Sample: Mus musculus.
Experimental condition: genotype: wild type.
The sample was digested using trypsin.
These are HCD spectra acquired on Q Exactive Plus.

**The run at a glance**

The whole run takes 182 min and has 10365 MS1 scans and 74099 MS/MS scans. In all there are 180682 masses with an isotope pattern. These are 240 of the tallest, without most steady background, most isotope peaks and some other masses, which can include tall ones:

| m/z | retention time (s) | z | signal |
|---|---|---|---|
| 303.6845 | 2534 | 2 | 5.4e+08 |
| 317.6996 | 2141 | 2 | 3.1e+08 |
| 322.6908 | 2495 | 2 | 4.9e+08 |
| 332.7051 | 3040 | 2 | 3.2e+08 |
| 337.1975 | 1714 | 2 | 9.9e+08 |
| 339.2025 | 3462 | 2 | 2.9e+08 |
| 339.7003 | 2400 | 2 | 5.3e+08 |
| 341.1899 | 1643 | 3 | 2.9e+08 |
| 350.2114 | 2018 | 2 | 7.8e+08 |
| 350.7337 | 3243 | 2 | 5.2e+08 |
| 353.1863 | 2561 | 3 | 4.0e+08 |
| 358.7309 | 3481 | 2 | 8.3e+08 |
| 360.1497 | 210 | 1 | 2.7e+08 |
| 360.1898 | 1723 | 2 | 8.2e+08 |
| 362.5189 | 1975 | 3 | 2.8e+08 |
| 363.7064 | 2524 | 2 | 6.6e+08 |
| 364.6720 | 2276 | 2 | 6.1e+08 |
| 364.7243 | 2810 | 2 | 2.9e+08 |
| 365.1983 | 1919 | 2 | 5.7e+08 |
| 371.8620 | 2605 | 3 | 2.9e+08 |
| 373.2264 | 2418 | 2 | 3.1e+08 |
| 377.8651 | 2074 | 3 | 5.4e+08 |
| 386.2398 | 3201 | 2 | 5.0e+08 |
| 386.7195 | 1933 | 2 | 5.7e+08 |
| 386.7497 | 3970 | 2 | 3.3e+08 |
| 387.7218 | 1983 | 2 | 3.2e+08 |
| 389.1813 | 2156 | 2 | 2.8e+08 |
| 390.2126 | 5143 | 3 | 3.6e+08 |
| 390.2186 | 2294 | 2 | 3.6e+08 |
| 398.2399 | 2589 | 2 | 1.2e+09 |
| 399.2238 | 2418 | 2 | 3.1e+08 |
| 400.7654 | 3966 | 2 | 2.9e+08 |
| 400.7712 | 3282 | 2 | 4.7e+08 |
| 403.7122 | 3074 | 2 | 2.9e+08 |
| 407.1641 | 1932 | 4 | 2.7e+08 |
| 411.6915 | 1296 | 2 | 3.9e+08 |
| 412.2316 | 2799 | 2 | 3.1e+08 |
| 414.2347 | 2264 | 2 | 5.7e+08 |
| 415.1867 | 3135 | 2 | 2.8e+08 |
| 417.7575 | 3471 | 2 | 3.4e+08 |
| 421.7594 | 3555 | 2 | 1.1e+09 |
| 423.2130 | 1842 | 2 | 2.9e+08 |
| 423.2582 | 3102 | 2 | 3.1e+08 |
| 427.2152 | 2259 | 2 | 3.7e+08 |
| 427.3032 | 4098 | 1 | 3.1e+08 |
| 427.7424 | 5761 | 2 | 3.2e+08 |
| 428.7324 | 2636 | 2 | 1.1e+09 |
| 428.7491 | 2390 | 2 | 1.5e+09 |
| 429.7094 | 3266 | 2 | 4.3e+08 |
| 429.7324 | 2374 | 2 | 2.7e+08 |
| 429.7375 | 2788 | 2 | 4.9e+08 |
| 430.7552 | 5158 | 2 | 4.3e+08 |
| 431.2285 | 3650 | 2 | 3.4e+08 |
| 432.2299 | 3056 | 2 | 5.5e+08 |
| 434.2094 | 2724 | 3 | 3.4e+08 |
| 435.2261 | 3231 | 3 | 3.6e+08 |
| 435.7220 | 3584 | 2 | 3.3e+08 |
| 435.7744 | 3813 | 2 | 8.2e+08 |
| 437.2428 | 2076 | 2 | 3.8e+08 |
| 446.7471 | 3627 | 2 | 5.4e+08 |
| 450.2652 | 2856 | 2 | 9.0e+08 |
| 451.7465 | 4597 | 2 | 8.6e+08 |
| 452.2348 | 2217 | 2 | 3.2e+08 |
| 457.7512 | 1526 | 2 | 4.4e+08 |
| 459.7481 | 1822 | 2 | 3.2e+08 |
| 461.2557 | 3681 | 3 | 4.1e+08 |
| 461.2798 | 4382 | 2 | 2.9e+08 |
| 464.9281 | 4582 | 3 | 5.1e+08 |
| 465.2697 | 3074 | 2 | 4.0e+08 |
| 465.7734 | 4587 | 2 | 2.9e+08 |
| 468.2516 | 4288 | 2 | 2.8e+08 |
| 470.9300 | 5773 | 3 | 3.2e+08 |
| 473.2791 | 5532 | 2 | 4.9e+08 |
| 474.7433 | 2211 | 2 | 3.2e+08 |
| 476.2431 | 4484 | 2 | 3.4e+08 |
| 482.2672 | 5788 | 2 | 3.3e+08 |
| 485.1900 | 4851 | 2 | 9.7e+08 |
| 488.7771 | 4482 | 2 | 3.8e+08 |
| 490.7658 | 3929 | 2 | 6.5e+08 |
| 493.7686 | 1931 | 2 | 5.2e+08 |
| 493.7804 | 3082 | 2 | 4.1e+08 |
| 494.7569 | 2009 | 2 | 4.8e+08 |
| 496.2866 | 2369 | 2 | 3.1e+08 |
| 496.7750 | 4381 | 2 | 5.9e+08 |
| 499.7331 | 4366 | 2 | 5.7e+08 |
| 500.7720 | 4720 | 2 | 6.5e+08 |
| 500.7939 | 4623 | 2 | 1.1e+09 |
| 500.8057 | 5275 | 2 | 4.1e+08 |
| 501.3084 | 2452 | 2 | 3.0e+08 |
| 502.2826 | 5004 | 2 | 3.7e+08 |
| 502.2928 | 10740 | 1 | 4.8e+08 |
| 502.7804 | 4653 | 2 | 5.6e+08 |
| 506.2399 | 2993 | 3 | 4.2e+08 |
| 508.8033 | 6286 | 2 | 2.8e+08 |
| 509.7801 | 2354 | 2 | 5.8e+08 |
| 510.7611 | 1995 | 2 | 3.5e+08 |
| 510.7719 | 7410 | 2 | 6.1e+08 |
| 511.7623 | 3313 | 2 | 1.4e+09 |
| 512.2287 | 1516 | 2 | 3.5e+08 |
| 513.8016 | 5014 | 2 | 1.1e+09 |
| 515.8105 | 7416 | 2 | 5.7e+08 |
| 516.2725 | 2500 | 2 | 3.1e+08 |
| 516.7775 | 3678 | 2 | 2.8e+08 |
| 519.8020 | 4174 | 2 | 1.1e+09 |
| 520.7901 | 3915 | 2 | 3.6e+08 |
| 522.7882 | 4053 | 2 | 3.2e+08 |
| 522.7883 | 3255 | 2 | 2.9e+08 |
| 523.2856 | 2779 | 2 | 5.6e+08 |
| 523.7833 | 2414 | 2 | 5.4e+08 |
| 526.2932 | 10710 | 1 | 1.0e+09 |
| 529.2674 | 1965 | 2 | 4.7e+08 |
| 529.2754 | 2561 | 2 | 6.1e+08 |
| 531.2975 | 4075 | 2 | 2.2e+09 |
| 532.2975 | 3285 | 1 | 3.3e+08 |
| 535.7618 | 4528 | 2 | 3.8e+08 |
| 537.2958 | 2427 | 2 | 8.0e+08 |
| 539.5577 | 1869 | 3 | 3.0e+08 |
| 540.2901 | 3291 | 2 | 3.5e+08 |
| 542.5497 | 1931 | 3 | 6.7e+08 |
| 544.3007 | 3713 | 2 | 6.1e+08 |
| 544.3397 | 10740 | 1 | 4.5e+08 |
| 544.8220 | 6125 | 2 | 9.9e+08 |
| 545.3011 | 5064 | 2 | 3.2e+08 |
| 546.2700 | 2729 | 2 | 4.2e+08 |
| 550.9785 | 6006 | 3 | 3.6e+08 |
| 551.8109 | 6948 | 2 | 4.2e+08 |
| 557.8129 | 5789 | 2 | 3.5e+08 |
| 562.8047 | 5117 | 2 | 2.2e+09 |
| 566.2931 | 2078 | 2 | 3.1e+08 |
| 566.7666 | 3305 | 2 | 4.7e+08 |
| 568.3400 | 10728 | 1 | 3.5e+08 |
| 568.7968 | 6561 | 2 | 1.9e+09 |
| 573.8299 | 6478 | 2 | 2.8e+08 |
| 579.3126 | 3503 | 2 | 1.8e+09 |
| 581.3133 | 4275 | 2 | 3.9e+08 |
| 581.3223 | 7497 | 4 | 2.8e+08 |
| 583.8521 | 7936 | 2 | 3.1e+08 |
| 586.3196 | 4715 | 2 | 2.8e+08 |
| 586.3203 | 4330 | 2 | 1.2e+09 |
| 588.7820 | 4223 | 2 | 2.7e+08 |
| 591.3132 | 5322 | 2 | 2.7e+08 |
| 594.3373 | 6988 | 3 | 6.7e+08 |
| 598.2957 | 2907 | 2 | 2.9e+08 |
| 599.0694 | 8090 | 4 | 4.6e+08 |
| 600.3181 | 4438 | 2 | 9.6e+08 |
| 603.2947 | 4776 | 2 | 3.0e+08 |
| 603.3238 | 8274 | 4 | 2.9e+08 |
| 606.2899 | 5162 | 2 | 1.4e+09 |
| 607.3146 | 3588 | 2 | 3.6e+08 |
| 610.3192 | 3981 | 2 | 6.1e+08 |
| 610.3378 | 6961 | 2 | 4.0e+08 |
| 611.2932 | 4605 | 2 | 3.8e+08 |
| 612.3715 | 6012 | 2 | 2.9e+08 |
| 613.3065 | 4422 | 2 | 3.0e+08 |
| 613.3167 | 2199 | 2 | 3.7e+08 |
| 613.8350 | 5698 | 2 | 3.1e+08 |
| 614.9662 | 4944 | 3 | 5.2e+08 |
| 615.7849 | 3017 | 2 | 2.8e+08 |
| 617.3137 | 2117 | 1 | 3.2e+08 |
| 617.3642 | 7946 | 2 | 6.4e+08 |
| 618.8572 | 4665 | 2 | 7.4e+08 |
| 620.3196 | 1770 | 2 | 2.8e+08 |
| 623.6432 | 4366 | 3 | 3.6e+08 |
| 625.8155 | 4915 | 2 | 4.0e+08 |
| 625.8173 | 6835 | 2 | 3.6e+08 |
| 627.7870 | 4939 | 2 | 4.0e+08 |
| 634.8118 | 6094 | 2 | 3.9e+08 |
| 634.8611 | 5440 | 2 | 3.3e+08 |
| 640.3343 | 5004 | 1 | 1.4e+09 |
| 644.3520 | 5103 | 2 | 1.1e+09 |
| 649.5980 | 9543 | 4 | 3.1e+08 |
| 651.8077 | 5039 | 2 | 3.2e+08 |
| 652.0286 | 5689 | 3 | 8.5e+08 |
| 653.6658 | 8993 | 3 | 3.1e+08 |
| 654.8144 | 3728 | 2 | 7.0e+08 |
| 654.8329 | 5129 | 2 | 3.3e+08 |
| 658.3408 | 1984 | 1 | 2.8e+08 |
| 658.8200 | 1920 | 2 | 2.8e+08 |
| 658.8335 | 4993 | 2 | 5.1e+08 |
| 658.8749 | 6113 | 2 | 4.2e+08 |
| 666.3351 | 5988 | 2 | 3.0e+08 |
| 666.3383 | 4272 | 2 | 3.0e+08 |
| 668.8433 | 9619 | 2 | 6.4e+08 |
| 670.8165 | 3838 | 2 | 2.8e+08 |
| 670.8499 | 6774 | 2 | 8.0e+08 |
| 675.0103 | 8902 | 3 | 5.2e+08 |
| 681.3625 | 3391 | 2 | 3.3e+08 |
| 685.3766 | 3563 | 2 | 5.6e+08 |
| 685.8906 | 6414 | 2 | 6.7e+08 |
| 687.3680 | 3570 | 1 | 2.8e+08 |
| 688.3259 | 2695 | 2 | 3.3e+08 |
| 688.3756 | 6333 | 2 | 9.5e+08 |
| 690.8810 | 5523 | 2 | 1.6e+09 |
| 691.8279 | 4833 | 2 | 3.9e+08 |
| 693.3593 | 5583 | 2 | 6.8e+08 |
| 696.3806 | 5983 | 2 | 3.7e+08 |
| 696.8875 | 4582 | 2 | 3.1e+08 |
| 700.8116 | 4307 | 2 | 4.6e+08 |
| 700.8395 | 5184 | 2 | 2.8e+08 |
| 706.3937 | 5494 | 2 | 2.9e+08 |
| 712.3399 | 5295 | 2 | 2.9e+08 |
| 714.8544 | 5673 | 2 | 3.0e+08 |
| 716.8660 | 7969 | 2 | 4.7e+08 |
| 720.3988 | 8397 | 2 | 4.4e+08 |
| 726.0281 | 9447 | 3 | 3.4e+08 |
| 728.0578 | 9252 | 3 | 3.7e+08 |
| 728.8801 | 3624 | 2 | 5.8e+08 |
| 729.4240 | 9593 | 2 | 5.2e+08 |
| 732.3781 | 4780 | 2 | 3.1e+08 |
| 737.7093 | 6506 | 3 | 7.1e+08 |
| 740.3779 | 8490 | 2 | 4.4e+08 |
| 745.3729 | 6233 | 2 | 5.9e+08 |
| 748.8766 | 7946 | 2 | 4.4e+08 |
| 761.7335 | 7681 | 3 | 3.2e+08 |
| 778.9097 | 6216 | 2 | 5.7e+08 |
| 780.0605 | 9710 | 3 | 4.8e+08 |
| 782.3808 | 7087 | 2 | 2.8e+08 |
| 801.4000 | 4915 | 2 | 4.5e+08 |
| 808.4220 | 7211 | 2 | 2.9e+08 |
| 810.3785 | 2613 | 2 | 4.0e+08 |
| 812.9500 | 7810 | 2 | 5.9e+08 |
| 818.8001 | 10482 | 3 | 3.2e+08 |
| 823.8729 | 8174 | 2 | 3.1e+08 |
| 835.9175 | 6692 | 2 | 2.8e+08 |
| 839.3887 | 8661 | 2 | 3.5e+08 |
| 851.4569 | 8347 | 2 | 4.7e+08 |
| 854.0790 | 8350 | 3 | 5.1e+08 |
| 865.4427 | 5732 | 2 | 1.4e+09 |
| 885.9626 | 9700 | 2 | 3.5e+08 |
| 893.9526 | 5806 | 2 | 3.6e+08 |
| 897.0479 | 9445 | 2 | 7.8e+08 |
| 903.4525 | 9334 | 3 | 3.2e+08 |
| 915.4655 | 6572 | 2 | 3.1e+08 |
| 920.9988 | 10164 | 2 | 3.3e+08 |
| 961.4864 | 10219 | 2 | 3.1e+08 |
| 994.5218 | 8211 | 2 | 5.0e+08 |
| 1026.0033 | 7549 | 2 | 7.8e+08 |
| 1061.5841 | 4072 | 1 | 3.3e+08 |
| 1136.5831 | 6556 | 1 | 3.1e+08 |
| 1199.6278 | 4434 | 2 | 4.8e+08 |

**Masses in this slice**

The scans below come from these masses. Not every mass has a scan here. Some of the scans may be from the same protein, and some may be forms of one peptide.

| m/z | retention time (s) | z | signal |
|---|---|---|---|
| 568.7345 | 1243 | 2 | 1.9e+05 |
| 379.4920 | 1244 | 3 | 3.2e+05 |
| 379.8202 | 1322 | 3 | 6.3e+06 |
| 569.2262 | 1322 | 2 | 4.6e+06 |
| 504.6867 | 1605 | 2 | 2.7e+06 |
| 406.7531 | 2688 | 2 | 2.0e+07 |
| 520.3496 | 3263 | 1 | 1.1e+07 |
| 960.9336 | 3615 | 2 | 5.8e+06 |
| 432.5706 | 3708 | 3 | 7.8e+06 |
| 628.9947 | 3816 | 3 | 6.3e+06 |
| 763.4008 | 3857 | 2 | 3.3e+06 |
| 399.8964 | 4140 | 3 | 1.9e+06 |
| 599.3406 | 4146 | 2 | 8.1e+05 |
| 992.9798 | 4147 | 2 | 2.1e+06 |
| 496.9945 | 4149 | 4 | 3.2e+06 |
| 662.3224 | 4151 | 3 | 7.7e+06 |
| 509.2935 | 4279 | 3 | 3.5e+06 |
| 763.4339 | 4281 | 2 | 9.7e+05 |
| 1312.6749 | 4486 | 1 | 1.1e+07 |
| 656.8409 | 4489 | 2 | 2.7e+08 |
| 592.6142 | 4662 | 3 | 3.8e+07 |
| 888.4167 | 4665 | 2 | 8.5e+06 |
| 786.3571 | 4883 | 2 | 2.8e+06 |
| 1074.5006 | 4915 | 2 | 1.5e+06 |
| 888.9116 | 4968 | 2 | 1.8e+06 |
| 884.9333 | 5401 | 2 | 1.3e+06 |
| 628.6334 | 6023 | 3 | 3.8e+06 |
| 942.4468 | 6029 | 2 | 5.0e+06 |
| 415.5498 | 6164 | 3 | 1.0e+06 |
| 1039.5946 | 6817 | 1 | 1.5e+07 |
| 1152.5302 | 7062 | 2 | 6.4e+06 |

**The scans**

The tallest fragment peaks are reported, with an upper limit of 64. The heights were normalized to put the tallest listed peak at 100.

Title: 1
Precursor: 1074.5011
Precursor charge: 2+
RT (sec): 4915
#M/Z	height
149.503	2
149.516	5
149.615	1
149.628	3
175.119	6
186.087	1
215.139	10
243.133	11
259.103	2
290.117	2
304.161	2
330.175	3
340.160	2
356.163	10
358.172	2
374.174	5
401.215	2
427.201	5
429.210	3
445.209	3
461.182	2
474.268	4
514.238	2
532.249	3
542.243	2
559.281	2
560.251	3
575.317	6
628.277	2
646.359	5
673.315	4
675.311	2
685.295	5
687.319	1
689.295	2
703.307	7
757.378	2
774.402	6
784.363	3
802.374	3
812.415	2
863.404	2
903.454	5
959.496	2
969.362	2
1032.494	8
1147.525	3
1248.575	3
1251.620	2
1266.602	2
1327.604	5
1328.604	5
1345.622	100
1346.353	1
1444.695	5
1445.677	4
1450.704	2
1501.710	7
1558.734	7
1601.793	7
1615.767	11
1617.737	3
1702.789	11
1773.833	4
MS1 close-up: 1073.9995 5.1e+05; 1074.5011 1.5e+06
Fragment annotation:
y12	1345.622
y16	1615.767
y17	1702.789
int(LE)	243.133
int(LE-CO)	215.139
y9	1032.494
y15	1558.734
y14	1501.710
y1	175.119
y7	774.402
y5	575.317
y6	646.359
y12-NH3	1328.604
y8	903.454
y12-H2O	1327.604
y13	1444.695
y4	474.268
y12²⁺	673.315
y18	1773.833
y10	1147.525
y11	1248.575
int(QATG)	358.172
y2	304.161
int(SMA)	290.117
y7-NH3	757.378
int(SGGG)	259.103
Likeliest peptide: RSMASGGGVPTDEEQATGLER - near certain
Source protein: Cytochrome c oxidase subunit 5B, mitochondrial (Cox5b, P19536)

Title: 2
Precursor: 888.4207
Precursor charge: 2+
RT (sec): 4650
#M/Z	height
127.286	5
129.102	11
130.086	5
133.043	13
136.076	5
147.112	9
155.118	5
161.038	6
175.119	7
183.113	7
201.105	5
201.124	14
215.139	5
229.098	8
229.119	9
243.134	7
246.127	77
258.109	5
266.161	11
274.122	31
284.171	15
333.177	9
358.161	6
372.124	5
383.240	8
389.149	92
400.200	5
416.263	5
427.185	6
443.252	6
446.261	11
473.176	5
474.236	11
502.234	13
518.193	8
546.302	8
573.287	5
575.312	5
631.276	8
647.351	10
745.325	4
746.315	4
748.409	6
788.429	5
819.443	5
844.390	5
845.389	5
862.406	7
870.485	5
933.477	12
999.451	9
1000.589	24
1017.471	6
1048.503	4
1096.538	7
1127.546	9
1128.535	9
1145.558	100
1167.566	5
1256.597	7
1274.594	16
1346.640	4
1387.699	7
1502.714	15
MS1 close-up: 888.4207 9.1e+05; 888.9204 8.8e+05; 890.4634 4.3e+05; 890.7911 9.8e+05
Fragment annotation:
y10	1145.558
b3	389.149
a2	246.127
b2	274.122
y11	1274.594
y13	1502.714
y2	284.171
int(ID-CO)	201.124
a1	133.043
b4	502.234
y8	933.477
a4	474.236
y1-H2O	129.102
y2-H2O	266.161
y5	647.351
y1	147.112
int(ID)	229.119
y10-H2O	1127.546
y10-NH3	1128.535
b5	631.276
y4	546.302
y3	383.240
int(LE)	243.134
y11-H2O	1256.597
y12	1387.699
y6	748.409
int(DLE)	358.161
y7	819.443
Y immonium	136.076
y10²⁺	573.287
y1-NH3	130.086
int(LE-CO)	215.139
int(YVH)	400.200
y9	1048.503
Likeliest peptide: C(cam)IDLEPDNATTYVHK - near certain
Source protein: Mitochondrial import receptor subunit TOM70 (Tomm70, Q9CZW5)

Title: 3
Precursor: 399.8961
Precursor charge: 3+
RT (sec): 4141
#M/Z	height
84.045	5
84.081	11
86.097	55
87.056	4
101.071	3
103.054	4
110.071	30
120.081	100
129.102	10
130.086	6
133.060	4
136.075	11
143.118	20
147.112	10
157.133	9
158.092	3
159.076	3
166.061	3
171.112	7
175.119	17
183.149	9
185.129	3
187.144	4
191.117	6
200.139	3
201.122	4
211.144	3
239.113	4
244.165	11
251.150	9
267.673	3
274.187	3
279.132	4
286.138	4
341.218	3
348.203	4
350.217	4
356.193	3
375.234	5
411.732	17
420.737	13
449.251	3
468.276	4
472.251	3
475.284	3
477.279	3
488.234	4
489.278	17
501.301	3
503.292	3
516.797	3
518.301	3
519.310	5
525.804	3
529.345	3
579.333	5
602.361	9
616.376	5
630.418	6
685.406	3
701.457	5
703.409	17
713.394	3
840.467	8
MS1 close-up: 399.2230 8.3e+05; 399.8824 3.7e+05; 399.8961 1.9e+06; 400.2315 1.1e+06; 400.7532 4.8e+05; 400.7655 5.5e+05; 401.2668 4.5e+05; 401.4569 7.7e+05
Fragment annotation:
F immonium	120.081
L/I immonium	86.097
H immonium	110.071
y4	489.278
y7-H2O²⁺	411.732
y1	175.119
y6	703.409
y7²⁺	420.737
y5	602.361
int(PL-CO)	183.149
int(LH)	251.150
y7	840.467
y3	375.234
y8-H2O²⁺	468.276
int(PLH)	348.203
int(HT)	239.113
int(TV)	201.122
N immonium	87.056
y1-NH3	158.092
int(PL)	211.144
y9²⁺	525.804
y2	274.187
y9-H2O²⁺	516.797
int(PLHT)	449.251
y4-NH3	472.251
y8²⁺	477.279
Likeliest peptide: FPLHTINTVR - near certain
Source protein: Mitochondrial Rho GTPase 2 (Rhot2, Q8JZN7)

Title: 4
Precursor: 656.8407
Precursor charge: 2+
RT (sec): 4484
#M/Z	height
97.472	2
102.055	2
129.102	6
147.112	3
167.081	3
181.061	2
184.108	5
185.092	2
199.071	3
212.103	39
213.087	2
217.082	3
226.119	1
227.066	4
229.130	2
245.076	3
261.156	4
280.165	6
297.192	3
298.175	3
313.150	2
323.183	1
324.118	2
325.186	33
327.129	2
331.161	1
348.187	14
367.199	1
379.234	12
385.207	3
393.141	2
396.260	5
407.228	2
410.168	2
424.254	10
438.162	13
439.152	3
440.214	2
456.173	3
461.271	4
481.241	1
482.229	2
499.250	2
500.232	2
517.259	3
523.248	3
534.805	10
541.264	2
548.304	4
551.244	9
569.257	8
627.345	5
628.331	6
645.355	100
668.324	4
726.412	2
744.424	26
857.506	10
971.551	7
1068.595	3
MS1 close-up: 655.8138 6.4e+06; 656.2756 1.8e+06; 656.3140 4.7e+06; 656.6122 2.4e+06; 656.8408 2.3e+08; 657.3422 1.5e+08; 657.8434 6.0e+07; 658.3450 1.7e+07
Fragment annotation:
y6	645.355
int(PN)	212.103
int(PNL)	325.186
y7	744.424
y3	348.187
b4-H2O	438.162
y8	857.506
int(PNLV)	424.254
y10²⁺	534.805
b5-H2O	551.244
b5	569.257
y9	971.551
y1-H2O	129.102
y6-NH3	628.331
int(PSI-H2O)	280.165
y6-H2O	627.345
int(PN-CO)	184.108
y5	548.304
y2	261.156
b6	668.324
y4	461.271
b2-H2O	227.066
int(PS-H2O)	167.081
b2	245.076
y10	1068.595
int(PSIS)	385.207
b4	456.173
int(PSI)	298.175
a2	217.082
y1	147.112
int(PS)	185.092
int(PSISN)	499.250
y7-H2O	726.412
int(DPNL)	440.214
b3-H2O	324.118
a1	102.055
a5	541.264
int(DPN)	327.129
int(DP)	213.087
y6²⁺	323.183
y3-NH3	331.161
Likeliest peptide: EDPNLVPSISNK - near certain
Source protein: Cytochrome c oxidase subunit 5B, mitochondrial (Cox5b, P19536)

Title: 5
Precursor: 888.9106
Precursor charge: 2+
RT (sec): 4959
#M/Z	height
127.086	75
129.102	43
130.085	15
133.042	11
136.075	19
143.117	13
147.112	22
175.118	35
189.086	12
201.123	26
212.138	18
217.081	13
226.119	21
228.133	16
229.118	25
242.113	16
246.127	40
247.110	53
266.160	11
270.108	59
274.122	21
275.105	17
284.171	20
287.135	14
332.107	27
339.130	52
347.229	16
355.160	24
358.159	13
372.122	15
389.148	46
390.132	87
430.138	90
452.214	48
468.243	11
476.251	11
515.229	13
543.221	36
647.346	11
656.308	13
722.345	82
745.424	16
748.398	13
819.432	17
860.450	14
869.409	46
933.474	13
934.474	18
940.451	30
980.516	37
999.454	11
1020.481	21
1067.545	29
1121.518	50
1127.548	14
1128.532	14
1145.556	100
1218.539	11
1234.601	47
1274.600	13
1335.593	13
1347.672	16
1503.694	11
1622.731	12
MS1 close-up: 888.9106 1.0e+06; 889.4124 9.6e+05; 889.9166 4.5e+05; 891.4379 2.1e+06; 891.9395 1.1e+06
Fragment annotation: no assignments
Likeliest peptide: no peptide assigned

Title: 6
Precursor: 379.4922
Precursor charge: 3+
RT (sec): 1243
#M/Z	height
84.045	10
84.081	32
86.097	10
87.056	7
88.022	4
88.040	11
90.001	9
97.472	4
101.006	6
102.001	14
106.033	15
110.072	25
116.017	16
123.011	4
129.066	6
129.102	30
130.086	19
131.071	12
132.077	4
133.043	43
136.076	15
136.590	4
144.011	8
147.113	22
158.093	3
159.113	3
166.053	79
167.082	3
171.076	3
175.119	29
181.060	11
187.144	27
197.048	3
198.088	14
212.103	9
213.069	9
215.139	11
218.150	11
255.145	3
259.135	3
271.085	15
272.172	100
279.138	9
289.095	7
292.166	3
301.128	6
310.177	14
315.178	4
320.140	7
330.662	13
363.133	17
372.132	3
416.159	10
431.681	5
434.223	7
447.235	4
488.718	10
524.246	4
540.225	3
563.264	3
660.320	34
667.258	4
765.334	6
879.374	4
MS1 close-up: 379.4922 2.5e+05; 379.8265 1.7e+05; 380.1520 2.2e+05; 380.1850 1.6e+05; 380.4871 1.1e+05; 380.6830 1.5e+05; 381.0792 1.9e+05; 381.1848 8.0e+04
Fragment annotation:
a1	133.043
K-NH3 immonium	84.081
y1-H2O	129.102
H immonium	110.072
y1	147.113
y1-NH3	130.086
Y immonium	136.076
y2	310.177
y8²⁺	488.718
N immonium	87.056
y6	765.334
y7-NH3²⁺	431.681
y3	447.235
y7	879.374
int(PNC(cam)GTH)	667.258
y2-H2O	292.166
b3	372.132
Likeliest peptide: C(cam)PNC(cam)GTHYK - near certain
Source protein: Cytochrome c oxidase subunit 5B, mitochondrial (Cox5b, P19536)

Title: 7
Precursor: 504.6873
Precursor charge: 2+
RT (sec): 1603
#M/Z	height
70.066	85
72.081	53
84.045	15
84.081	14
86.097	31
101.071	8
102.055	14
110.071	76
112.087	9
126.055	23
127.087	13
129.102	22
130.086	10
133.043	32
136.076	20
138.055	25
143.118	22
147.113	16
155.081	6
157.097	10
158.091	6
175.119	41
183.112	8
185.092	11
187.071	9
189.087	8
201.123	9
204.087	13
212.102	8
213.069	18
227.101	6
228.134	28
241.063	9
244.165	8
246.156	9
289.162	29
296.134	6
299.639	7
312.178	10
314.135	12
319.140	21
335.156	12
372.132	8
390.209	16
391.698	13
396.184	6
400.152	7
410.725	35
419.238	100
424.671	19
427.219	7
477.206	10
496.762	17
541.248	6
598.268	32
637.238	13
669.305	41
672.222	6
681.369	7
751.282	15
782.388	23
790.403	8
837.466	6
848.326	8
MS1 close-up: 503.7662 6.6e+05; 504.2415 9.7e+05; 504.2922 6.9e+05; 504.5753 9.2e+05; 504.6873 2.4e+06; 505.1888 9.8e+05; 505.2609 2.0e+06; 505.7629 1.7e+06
Relative to scan 6, the neutral mass is about 128.09 Da lighter. Shared peaks include scan 6's b3. Shifted by that mass, divided by the ion's charge: that scan's y3 to 319.140 (y2 here), y6 to 637.238 (y5 here), y7 to 751.282 (y6 here), y8²⁺ to 424.671 (y7²⁺ here).
Fragment annotation:
P immonium	70.066
H immonium	110.071
a1	133.043
y2	319.140
Y immonium	136.076
y7²⁺	424.671
y6	751.282
y5	637.238
y4	477.206
y7	848.326
b3	372.132
b6-H2O	672.222
int(GTH)	296.134
Likeliest peptide: C(cam)PNC(cam)GTHY - very likely
Source protein: Cytochrome c oxidase subunit 5B, mitochondrial (Cox5b, P19536)

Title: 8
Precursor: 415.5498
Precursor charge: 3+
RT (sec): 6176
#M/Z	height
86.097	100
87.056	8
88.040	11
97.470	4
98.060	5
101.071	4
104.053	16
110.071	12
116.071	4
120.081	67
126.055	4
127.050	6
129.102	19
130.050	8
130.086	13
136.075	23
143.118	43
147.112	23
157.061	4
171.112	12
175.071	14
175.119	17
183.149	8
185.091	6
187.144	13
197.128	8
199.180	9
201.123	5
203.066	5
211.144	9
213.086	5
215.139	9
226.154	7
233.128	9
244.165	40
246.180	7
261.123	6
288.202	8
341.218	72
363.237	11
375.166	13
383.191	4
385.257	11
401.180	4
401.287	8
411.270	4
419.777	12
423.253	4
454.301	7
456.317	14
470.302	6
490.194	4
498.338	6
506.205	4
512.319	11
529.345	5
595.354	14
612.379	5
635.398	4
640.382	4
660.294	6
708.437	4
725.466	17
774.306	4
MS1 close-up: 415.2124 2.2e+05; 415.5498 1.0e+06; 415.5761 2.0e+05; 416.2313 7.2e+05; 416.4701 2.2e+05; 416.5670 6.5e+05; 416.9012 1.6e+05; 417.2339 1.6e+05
Fragment annotation:
L/I immonium	86.097
y3	341.218
a2	143.118
y2	244.165
y1	147.112
Y immonium	136.075
y1-H2O	129.102
M immonium	104.053
int(PYN)	375.166
y1-NH3	130.086
b2	171.112
D immonium	88.040
int(LP)	211.144
int(PY-CO)	233.128
int(LP-CO)	183.149
N immonium	87.056
y2-H2O	226.154
y4	454.301
int(DP-CO)	185.091
b6	660.294
int(PY)	261.123
int(DP)	213.086
int(PYNM)	506.205
int(DPYN)	490.194
b7-NH3	774.306
b4	383.191
Likeliest peptide: GLDPYNMLPPK - near certain
Source protein: Cytochrome c oxidase subunit 5B, mitochondrial (Cox5b, P19536)

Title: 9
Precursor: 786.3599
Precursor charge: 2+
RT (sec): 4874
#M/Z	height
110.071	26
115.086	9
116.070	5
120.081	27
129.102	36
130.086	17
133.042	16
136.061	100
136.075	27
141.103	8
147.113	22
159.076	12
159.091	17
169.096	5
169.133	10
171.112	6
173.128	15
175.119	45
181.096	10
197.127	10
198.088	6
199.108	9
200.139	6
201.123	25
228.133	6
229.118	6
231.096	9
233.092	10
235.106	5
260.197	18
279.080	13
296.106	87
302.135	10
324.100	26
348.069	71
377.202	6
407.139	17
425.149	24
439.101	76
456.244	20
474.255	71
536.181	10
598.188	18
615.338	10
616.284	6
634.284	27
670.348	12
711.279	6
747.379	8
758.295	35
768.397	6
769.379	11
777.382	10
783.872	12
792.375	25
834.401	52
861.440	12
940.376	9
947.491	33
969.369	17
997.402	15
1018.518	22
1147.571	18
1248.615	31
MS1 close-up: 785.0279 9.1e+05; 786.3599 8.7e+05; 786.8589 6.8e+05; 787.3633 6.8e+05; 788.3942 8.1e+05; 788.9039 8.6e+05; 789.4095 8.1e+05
Fragment annotation:
a2	296.106
y4	474.255
y7	834.401
y1-H2O	129.102
y8	947.491
y11	1248.615
Y immonium	136.075
y5	634.284
b2	324.100
b3	425.149
y1	147.113
y9	1018.518
y4-H2O	456.244
y10	1147.571
y1-NH3	130.086
b3-H2O	407.139
a1	133.042
int(TEA)	302.135
b4-H2O	536.181
y6	747.379
y3	377.202
Likeliest peptide: C(cam)YTEAISLC(cam)PTEK - near certain
Source protein: Mitochondrial import receptor subunit TOM70 (Tomm70, Q9CZW5)

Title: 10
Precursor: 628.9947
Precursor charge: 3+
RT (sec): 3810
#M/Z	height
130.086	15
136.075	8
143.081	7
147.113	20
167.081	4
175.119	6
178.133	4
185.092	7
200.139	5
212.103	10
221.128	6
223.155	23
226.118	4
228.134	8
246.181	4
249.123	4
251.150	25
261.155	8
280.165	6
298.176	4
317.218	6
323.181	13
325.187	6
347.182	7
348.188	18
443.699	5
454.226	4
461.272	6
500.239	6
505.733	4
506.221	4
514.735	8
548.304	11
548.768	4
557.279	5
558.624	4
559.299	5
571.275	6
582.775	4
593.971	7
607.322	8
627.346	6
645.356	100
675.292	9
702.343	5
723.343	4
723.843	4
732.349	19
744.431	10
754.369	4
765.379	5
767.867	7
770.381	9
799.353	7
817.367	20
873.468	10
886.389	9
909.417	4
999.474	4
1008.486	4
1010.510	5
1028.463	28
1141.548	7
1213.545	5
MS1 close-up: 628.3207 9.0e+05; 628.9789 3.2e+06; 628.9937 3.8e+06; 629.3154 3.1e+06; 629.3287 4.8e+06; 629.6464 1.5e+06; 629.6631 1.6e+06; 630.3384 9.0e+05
Compared with scan 4, the neutral mass is about 572.30 Da heavier. The peaks in common include that scan's y1, y2, y3, y4, y5, y6, y6²⁺ and y7. Shifted by that mass: that scan's b2 to 817.367 (b8 here), b4 to 1028.463 (b10 here), b5 to 1141.548 (b11 here).
Fragment annotation:
y6	645.356
b10	1028.463
b8	817.367
y1	147.113
y3	348.188
y1-NH3	130.086
y6²⁺	323.181
y5	548.304
y7	744.431
b3-H2O	212.103
b10²⁺	514.735
y2	261.155
int(NL)	228.134
b2	143.081
b8-H2O	799.353
int(PS)	185.092
b11	1141.548
int(PSI-H2O)	280.165
y4	461.272
b11²⁺	571.275
y6-H2O	627.346
int(PNL)	325.187
b7	702.343
int(NL-CO)	200.139
int(PS-H2O)	167.081
b10-NH3²⁺	506.221
int(PSI)	298.176
b10-H2O²⁺	505.733
Likeliest peptide: AASGTK(cam)EDPNLVPSISNK - toss-up; AASGTKE(cam)DPNLVPSISNK - long shot
Source protein: Cytochrome c oxidase subunit 5B, mitochondrial (Cox5b, P19536), if the peptide is right

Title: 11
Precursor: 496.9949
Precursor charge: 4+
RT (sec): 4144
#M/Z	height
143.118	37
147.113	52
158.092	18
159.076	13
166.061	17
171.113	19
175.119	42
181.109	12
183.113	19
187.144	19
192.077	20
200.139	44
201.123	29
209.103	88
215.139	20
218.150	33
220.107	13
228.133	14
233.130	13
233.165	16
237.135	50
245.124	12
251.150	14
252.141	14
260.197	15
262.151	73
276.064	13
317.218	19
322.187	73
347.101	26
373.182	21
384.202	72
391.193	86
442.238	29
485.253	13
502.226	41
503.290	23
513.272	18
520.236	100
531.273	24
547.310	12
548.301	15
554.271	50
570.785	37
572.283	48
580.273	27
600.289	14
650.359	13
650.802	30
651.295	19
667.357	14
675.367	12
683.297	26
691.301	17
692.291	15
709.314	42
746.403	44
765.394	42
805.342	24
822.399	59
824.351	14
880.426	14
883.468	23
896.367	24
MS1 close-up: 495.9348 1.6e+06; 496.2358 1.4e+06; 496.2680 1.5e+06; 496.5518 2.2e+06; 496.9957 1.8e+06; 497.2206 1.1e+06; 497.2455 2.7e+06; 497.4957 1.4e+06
Fragment annotation:
b2	209.103
b3	322.187
y1	147.113
b5-H2O	554.271
b5	572.283
y2-H2O	200.139
y7	746.403
y11²⁺	570.785
y2	218.150
y12²⁺	650.802
y2-NH3	201.123
y8²⁺	442.238
int(C(cam)DA)	347.101
y8	883.468
y3	317.218
y10²⁺	513.272
b6-H2O	667.357
y16-NH3²⁺	880.426
b4	485.253
y5	547.310
a2	181.109
y6	675.367
Likeliest peptide: AHLYSLC(cam)DAAHAQTEVAK - near certain
Source protein: Mitochondrial import receptor subunit TOM70 (Tomm70, Q9CZW5)

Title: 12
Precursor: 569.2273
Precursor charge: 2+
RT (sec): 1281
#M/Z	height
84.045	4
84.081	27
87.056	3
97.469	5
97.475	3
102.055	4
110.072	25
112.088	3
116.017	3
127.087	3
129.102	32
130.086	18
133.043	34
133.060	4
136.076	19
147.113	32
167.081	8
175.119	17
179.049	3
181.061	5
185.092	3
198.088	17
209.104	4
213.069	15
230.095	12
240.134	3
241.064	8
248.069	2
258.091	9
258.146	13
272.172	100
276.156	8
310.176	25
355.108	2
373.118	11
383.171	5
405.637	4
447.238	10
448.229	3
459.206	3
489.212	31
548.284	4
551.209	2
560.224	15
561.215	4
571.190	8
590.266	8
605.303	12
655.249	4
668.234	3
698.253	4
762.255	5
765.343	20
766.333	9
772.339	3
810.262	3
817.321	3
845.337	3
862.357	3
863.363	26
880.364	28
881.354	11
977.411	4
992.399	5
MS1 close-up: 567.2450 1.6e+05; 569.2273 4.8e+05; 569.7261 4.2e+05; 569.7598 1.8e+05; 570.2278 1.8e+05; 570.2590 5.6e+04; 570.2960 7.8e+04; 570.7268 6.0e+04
Against scan 6, this peptide measures about 0.99 Da heavier. Shared peaks include that scan's y1, y2, y3 and y6. Moved by the same mass, divided by the ion's charge: that scan's b3 to 373.118, y7 to 880.364, y8²⁺ to 489.212.
Fragment annotation:
a1	133.043
y1-H2O	129.102
y1	147.113
y8²⁺	489.212
y7	880.364
K-NH3 immonium	84.081
y2	310.176
H immonium	110.072
y6	765.343
Y immonium	136.076
y1-NH3	130.086
precursor-H2O²⁺	560.224
y5	605.303
a2	230.095
b3	373.118
y3	447.238
b2	258.091
y6²⁺	383.171
y8	977.411
b7-H2O²⁺	405.637
y4	548.284
y7-H2O	862.357
b7-H2O	810.262
b3-H2O	355.108
Likeliest peptide: C(cam)PN(deam)C(cam)GTHYK - near certain
Source protein: Cytochrome c oxidase subunit 5B, mitochondrial (Cox5b, P19536)

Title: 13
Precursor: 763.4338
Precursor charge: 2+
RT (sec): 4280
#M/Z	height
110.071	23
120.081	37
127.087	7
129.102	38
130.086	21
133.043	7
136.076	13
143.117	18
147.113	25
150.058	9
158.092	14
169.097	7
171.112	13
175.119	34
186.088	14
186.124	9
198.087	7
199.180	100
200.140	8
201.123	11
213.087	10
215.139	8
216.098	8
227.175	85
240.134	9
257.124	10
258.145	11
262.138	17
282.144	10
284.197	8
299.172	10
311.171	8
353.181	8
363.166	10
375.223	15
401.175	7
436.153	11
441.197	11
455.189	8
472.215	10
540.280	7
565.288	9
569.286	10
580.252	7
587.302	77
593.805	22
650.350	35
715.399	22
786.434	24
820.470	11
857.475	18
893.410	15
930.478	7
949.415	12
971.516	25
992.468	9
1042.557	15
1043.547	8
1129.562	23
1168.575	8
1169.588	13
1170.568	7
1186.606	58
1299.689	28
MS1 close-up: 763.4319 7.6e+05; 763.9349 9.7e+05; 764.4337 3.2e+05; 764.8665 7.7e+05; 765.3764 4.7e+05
Fragment annotation:
a2	199.180
b2	227.175
y5	587.302
y12	1186.606
y1-H2O	129.102
y13²⁺	650.350
y13	1299.689
y9	971.516
y1	147.113
y7	786.434
y12²⁺	593.805
y6	715.399
y1-NH3	130.086
y8	857.475
int(IG-CO)	143.117
y2	262.138
y10	1042.557
y3	375.223
int(AN)	186.088
int(AN-CO)	158.092
y12-NH3	1169.588
int(IG)	171.112
int(PDLD)	441.197
int(IGS)	258.145
int(ANA)	257.124
int(PD)	213.087
y5-H2O	569.286
int(IGS-H2O)	240.134
int(GSA)	216.098
int(LIG)	284.197
int(AK)	200.140
int(GSA-H2O)	198.087
Likeliest peptide: LLIGSANAAKPDLDK - near certain
Source protein: Mitochondrial import receptor subunit TOM70 (Tomm70, Q9CZW5)

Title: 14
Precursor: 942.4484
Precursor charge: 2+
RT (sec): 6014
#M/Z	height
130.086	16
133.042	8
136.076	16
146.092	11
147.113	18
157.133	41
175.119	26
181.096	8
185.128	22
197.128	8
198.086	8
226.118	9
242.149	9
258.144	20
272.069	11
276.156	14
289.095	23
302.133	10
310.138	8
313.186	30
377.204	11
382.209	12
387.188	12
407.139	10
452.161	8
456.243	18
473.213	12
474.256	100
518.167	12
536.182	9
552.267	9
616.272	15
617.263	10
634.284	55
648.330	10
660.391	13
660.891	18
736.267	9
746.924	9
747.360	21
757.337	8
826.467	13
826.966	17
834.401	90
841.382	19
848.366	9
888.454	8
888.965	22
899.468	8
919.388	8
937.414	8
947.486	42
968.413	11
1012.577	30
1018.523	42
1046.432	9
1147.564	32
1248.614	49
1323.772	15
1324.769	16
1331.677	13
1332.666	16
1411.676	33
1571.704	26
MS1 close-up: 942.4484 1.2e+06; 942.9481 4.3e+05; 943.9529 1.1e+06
Compared with scan 9, this peptide measures about 312.18 Da heavier. Shared peaks include scan 9's y3, y4, y5, y7, y8, y9, y10 and y11.
Fragment annotation:
y4	474.256
y7	834.401
y5	634.284
y11	1248.614
y9	1018.523
y8	947.486
a2	157.133
y12	1411.676
y10	1147.564
b3	313.186
y13	1571.704
int(QC(cam))	289.095
b2	185.128
y2-H2O	258.144
y14-H2O²⁺	841.382
y4-H2O	456.243
y1	147.113
Y immonium	136.076
y1-NH3	130.086
y5-H2O	616.272
y2	276.156
b4	473.213
y3	377.204
int(TEA)	302.133
y5-NH3	617.263
b7-H2O	848.366
int(IQ)	242.149
int(QC(cam)Y)	452.161
C(cam) immonium	133.042
b8-H2O	919.388
b8	937.414
Likeliest peptide: AIQC(cam)YTEAISLC(cam)PTEK - near certain
Source protein: Mitochondrial import receptor subunit TOM70 (Tomm70, Q9CZW5)

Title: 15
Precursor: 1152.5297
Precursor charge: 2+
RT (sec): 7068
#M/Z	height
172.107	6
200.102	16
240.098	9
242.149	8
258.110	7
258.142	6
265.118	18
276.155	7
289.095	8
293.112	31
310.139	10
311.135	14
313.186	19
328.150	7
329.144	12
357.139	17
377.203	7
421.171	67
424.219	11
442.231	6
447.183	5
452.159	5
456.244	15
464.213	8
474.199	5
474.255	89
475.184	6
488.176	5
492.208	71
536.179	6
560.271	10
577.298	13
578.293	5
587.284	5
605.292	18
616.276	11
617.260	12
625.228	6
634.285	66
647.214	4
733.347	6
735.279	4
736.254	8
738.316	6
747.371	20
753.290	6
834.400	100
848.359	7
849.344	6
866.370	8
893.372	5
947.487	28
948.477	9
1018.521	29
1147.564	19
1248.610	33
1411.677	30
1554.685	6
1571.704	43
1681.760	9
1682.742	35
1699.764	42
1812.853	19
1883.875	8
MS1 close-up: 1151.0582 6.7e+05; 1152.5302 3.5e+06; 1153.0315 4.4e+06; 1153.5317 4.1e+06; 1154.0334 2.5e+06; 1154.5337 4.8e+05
Compared with scan 14, the neutral mass is about 420.16 Da heavier. The peaks in common include scan 14's y5, y7, y8, y9, y10, y11, y12 and y13. Shifted by that mass: scan 14's b2 to 605.292 (b5 here), b3 to 733.347 (b6 here), b4 to 893.372 (b7 here).
Fragment annotation:
y7	834.400
y4	474.255
b4	492.208
b3	421.171
y5	634.285
y13	1571.704
y14	1699.764
y14-NH3	1682.742
y11	1248.610
b2	293.112
y12	1411.677
y9	1018.521
y8	947.487
y6	747.371
y15	1812.853
y10	1147.564
int(QAI)	313.186
b5	605.292
a2	265.118
int(QA)	200.102
y4-H2O	456.244
int(EQA-H2O)	311.135
a5	577.298
y5-NH3	617.260
int(EQA)	329.144
y5-H2O	616.276
int(PTE-H2O)	310.139
int(EQ-H2O)	240.098
y14-H2O	1681.760
a4	464.213
int(IQ)	242.149
y16	1883.875
int(QC(cam))	289.095
int(EQ)	258.110
y3	377.203
int(PTE)	328.150
y2	276.155
b4-NH3	475.184
int(QA-CO)	172.107
b6	733.347
y2-H2O	258.142
y13-NH3	1554.685
int(EQAI)	442.231
b4-H2O	474.199
b5-H2O	587.284
int(QC(cam)Y)	452.159
b7	893.372
Likeliest peptide: YEQAIQC(cam)YTEAISLC(cam)PTEK - near certain
Source protein: Mitochondrial import receptor subunit TOM70 (Tomm70, Q9CZW5)

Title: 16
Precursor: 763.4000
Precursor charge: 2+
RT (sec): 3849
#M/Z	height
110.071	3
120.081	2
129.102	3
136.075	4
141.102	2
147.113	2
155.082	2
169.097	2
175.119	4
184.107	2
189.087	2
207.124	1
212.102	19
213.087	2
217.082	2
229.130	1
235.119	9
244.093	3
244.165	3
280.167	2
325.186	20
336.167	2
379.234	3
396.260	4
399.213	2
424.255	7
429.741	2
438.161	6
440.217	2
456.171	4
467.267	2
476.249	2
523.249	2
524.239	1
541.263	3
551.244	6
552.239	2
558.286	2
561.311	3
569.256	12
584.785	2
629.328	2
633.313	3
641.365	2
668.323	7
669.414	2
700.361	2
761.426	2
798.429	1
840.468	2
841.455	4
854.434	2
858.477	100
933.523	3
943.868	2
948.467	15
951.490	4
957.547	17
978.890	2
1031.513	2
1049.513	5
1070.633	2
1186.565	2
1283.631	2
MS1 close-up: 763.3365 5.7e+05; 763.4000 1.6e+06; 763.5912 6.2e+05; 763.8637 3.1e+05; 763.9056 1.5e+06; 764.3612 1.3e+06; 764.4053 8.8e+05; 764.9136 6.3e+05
Relative to scan 4, the neutral mass is about 213.12 Da heavier. Shared peaks include scan 4's b4, b5 and b6. Moved by the same mass, divided by the ion's charge: scan 4's y3 to 561.311 (y4 here), y5 to 761.426 (y6 here), y6 to 858.477 (y7 here), y6²⁺ to 429.741 (y7²⁺ here), y7 to 957.547 (y8 here).
Fragment annotation:
y7	858.477
int(PNL)	325.186
int(PN)	212.102
y8	957.547
b9-NH3	948.467
b5	569.256
b6	668.323
int(PNLV)	424.255
b4-H2O	438.161
b5-H2O	551.244
y1	175.119
y7-NH3	841.455
b4	456.171
y4	561.311
a5	541.263
y7²⁺	429.741
y9	1070.633
y7-H2O	840.468
int(PN-CO)	184.107
int(DP)	213.087
y6	761.426
a2	217.082
y11²⁺	641.365
int(DPNL)	440.217
Likeliest peptide: EDPNLVPSISNK(cam)R - likely
Source protein: Cytochrome c oxidase subunit 5B, mitochondrial (Cox5b, P19536), if the peptide is right

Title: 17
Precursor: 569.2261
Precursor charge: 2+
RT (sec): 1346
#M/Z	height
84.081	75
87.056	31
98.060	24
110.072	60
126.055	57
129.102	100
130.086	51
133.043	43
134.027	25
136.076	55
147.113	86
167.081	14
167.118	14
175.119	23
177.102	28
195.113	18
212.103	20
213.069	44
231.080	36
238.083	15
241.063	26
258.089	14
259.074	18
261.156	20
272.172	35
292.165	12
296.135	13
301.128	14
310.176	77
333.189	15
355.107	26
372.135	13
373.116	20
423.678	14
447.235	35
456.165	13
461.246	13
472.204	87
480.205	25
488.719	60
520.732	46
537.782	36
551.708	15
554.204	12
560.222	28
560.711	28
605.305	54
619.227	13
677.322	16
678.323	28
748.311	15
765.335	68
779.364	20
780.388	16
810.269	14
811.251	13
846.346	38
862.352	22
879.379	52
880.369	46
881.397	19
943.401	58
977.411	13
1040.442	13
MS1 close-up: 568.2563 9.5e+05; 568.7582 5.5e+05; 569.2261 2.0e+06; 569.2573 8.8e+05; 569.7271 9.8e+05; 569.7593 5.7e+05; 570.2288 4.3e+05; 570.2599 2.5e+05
The same precursor as scan 12. Shared peaks include that scan's b3, y1, y2, y3, y5, y6, y7 and y8.
Fragment annotation:
y1-H2O	129.102
y1	147.113
y2	310.176
K-NH3 immonium	84.081
y6	765.335
H immonium	110.072
Y immonium	136.076
y5	605.305
y1-NH3	130.086
y7	880.369
a1	133.043
y3	447.235
precursor-NH3²⁺	560.711
precursor-H2O²⁺	560.222
b3-H2O	355.107
y8-H2O²⁺	480.205
y7-H2O	862.352
b3	373.116
y6-NH3	748.311
b7-H2O	810.269
b2	258.089
b7-NH3	811.251
y8	977.411
int(GTH)	296.135
int(C(cam)GTH)	456.165
y2-H2O	292.165
Likeliest peptide: C(cam)PN(deam)C(cam)GTHYK - very likely
Source protein: Cytochrome c oxidase subunit 5B, mitochondrial (Cox5b, P19536)

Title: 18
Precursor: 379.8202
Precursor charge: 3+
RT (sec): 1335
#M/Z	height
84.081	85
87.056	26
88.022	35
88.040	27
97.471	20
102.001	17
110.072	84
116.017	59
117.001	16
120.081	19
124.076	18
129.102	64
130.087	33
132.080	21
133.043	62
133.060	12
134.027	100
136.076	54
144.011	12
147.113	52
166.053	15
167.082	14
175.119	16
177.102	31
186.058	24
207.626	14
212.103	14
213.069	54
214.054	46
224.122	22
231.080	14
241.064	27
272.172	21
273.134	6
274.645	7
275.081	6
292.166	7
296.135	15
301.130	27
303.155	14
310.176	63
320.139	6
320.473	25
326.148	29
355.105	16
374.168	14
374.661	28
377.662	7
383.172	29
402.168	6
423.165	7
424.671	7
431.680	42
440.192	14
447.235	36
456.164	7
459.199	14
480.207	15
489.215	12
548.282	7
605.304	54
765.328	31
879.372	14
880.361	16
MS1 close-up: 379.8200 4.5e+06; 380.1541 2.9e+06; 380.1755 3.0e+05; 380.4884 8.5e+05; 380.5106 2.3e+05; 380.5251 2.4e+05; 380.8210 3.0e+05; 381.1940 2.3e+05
The same neutral mass as scan 17, at another charge and at about the same time. Shared peaks include that scan's y1, y2, y3, y5, y6 and y7.
Fragment annotation:
K-NH3 immonium	84.081
H immonium	110.072
y1-H2O	129.102
y2	310.176
a1	133.043
Y immonium	136.076
y5	605.304
y1	147.113
y7-H2O²⁺	431.680
y3	447.235
y1-NH3	130.087
y6	765.328
y6²⁺	383.172
y6-NH3²⁺	374.661
int(HY)	301.130
y3²⁺	224.122
b3-H2O	355.105
y7	880.361
int(GTH)	296.135
y8-H2O²⁺	480.207
y5²⁺	303.155
int(GTHY)	459.199
y6-H2O²⁺	374.168
y8²⁺	489.215
y4²⁺	274.645
y4	548.282
y2-H2O	292.166
int(C(cam)GTH)	456.164
int(HY-CO)	273.134
Likeliest peptide: C(cam)PN(deam)C(cam)GTHYK - very likely
Source protein: Cytochrome c oxidase subunit 5B, mitochondrial (Cox5b, P19536)

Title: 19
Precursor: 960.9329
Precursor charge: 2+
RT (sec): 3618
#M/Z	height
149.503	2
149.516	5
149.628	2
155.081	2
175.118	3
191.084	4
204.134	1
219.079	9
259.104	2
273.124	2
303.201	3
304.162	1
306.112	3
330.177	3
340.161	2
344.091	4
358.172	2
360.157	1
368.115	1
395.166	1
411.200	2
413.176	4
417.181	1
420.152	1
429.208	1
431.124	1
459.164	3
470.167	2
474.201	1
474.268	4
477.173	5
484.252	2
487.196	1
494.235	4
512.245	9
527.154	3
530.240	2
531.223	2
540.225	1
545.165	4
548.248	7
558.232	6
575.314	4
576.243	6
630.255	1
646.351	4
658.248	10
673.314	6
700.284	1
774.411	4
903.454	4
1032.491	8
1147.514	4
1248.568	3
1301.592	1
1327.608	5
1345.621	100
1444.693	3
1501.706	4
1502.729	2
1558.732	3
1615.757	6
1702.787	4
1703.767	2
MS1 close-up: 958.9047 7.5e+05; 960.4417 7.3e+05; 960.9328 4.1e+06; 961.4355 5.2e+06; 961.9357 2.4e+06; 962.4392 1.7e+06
Compared with scan 1, this peptide measures about 227.14 Da lighter. Shared peaks include that scan's y11, y12, y12²⁺, y13, y14, y15, y16 and y17.
Fragment annotation:
y12	1345.621
b7-CH4SO	512.245
b2	219.079
y9	1032.491
a7	548.248
y12²⁺	673.314
b7	576.243
b7-H2O	558.232
y16	1615.757
y12-H2O	1327.608
b6	477.173
a2	191.084
y14	1501.706
y4	474.268
y7	774.411
b6-CH4SO	413.176
y5	575.314
y6	646.351
y17	1702.787
y10	1147.514
y8	903.454
y11	1248.568
y15	1558.732
b6-H2O	459.164
y1	175.118
b3	306.112
y13	1444.693
int(QATG)	358.172
b2-CH4SO	155.081
int(SGGG)	259.104
b5	420.152
y2	304.162
Likeliest peptide: M(ox)ASGGGVPTDEEQATGLER - near certain
Source protein: Cytochrome c oxidase subunit 5B, mitochondrial (Cox5b, P19536)

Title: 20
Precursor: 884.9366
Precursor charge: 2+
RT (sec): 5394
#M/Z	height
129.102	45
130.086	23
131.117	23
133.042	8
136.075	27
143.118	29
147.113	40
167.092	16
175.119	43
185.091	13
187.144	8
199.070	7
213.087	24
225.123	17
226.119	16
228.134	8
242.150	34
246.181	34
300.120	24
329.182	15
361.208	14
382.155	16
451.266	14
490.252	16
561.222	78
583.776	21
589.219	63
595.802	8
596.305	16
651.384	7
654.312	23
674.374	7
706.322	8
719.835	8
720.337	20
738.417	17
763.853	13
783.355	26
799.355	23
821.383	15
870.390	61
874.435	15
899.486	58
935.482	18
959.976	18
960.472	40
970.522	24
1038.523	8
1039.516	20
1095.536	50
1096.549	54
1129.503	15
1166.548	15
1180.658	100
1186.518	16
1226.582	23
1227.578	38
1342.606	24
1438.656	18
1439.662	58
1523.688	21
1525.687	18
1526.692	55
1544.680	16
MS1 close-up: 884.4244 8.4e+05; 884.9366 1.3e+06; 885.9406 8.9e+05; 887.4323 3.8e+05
Fragment annotation:
y11	1180.658
a5	561.222
b5	589.219
b8	870.390
y8	899.486
y1-H2O	129.102
y1	147.113
y2	246.181
y9	970.522
int(PQALED)	654.312
b7	799.355
y1-NH3	130.086
b11²⁺	583.776
b14	1523.688
y4	490.252
b11	1166.548
y3	361.208
C(cam) immonium	133.042
y6	674.374
Likeliest peptide: SC(cam)FGHPLAPQALEDVK - near certain
Source protein: Mitochondrial Rho GTPase 2 (Rhot2, Q8JZN7)

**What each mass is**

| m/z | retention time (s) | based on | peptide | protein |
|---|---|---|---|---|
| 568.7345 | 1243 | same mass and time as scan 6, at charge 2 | C(cam)PNC(cam)GTHYK | Cox5b |
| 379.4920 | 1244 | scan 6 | C(cam)PNC(cam)GTHYK | Cox5b |
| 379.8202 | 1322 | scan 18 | C(cam)PN(deam)C(cam)GTHYK | Cox5b |
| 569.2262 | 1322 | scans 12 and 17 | C(cam)PN(deam)C(cam)GTHYK | Cox5b |
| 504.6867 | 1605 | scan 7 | C(cam)PNC(cam)GTHY | Cox5b |
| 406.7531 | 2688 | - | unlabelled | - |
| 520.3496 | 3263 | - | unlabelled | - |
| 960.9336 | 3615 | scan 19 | M(ox)ASGGGVPTDEEQATGLER | Cox5b |
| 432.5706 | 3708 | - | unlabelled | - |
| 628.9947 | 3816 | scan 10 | AASGTK(cam)EDPNLVPSISNK (uncertain) | Cox5b, if the peptide is right |
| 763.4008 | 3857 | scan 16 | EDPNLVPSISNK(cam)R (uncertain) | Cox5b, if the peptide is right |
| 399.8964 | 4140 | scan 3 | FPLHTINTVR | Rhot2 |
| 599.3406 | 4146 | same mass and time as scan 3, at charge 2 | FPLHTINTVR | Rhot2 |
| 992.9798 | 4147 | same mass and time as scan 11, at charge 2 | AHLYSLC(cam)DAAHAQTEVAK | Tomm70 |
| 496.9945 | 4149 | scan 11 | AHLYSLC(cam)DAAHAQTEVAK | Tomm70 |
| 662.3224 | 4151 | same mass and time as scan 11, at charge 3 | AHLYSLC(cam)DAAHAQTEVAK | Tomm70 |
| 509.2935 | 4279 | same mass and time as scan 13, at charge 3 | LLIGSANAAKPDLDK | Tomm70 |
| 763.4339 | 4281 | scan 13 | LLIGSANAAKPDLDK | Tomm70 |
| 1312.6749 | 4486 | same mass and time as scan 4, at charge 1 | EDPNLVPSISNK | Cox5b |
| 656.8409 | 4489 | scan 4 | EDPNLVPSISNK | Cox5b |
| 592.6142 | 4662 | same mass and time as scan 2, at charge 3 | C(cam)IDLEPDNATTYVHK | Tomm70 |
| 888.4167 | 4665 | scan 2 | C(cam)IDLEPDNATTYVHK | Tomm70 |
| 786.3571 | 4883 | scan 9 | C(cam)YTEAISLC(cam)PTEK | Tomm70 |
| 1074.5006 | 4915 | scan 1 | RSMASGGGVPTDEEQATGLER | Cox5b |
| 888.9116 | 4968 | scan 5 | unlabelled | - |
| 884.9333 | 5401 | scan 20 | SC(cam)FGHPLAPQALEDVK | Rhot2 |
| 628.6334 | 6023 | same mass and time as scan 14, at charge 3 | AIQC(cam)YTEAISLC(cam)PTEK | Tomm70 |
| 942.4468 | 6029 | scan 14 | AIQC(cam)YTEAISLC(cam)PTEK | Tomm70 |
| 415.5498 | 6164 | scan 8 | GLDPYNMLPPK | Cox5b |
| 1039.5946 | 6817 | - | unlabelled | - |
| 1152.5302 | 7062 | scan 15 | YEQAIQC(cam)YTEAISLC(cam)PTEK | Tomm70 |

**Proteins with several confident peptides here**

- Scans 1, 4, 6, 7, 8, 12, 17, 18 and 19: 6 peptides of Cytochrome c oxidase subunit 5B, mitochondrial (Cox5b, P19536). These scans cover residues 28-48, 57-67, 74-85 and 112-120 of its 128 residues. Scans 10 and 16 may belong here too.
- Scans 2, 9, 11, 13, 14 and 15: 6 peptides of Mitochondrial import receptor subunit TOM70 (Tomm70, Q9CZW5). These scans cover residues 133-151, 343-357, 505-519 and 585-602 of its 611 residues.
- Scans 3 and 20: 2 peptides of Mitochondrial Rho GTPase 2 (Rhot2, Q8JZN7). These scans cover residues 215-230 and 452-461 of its 620 residues.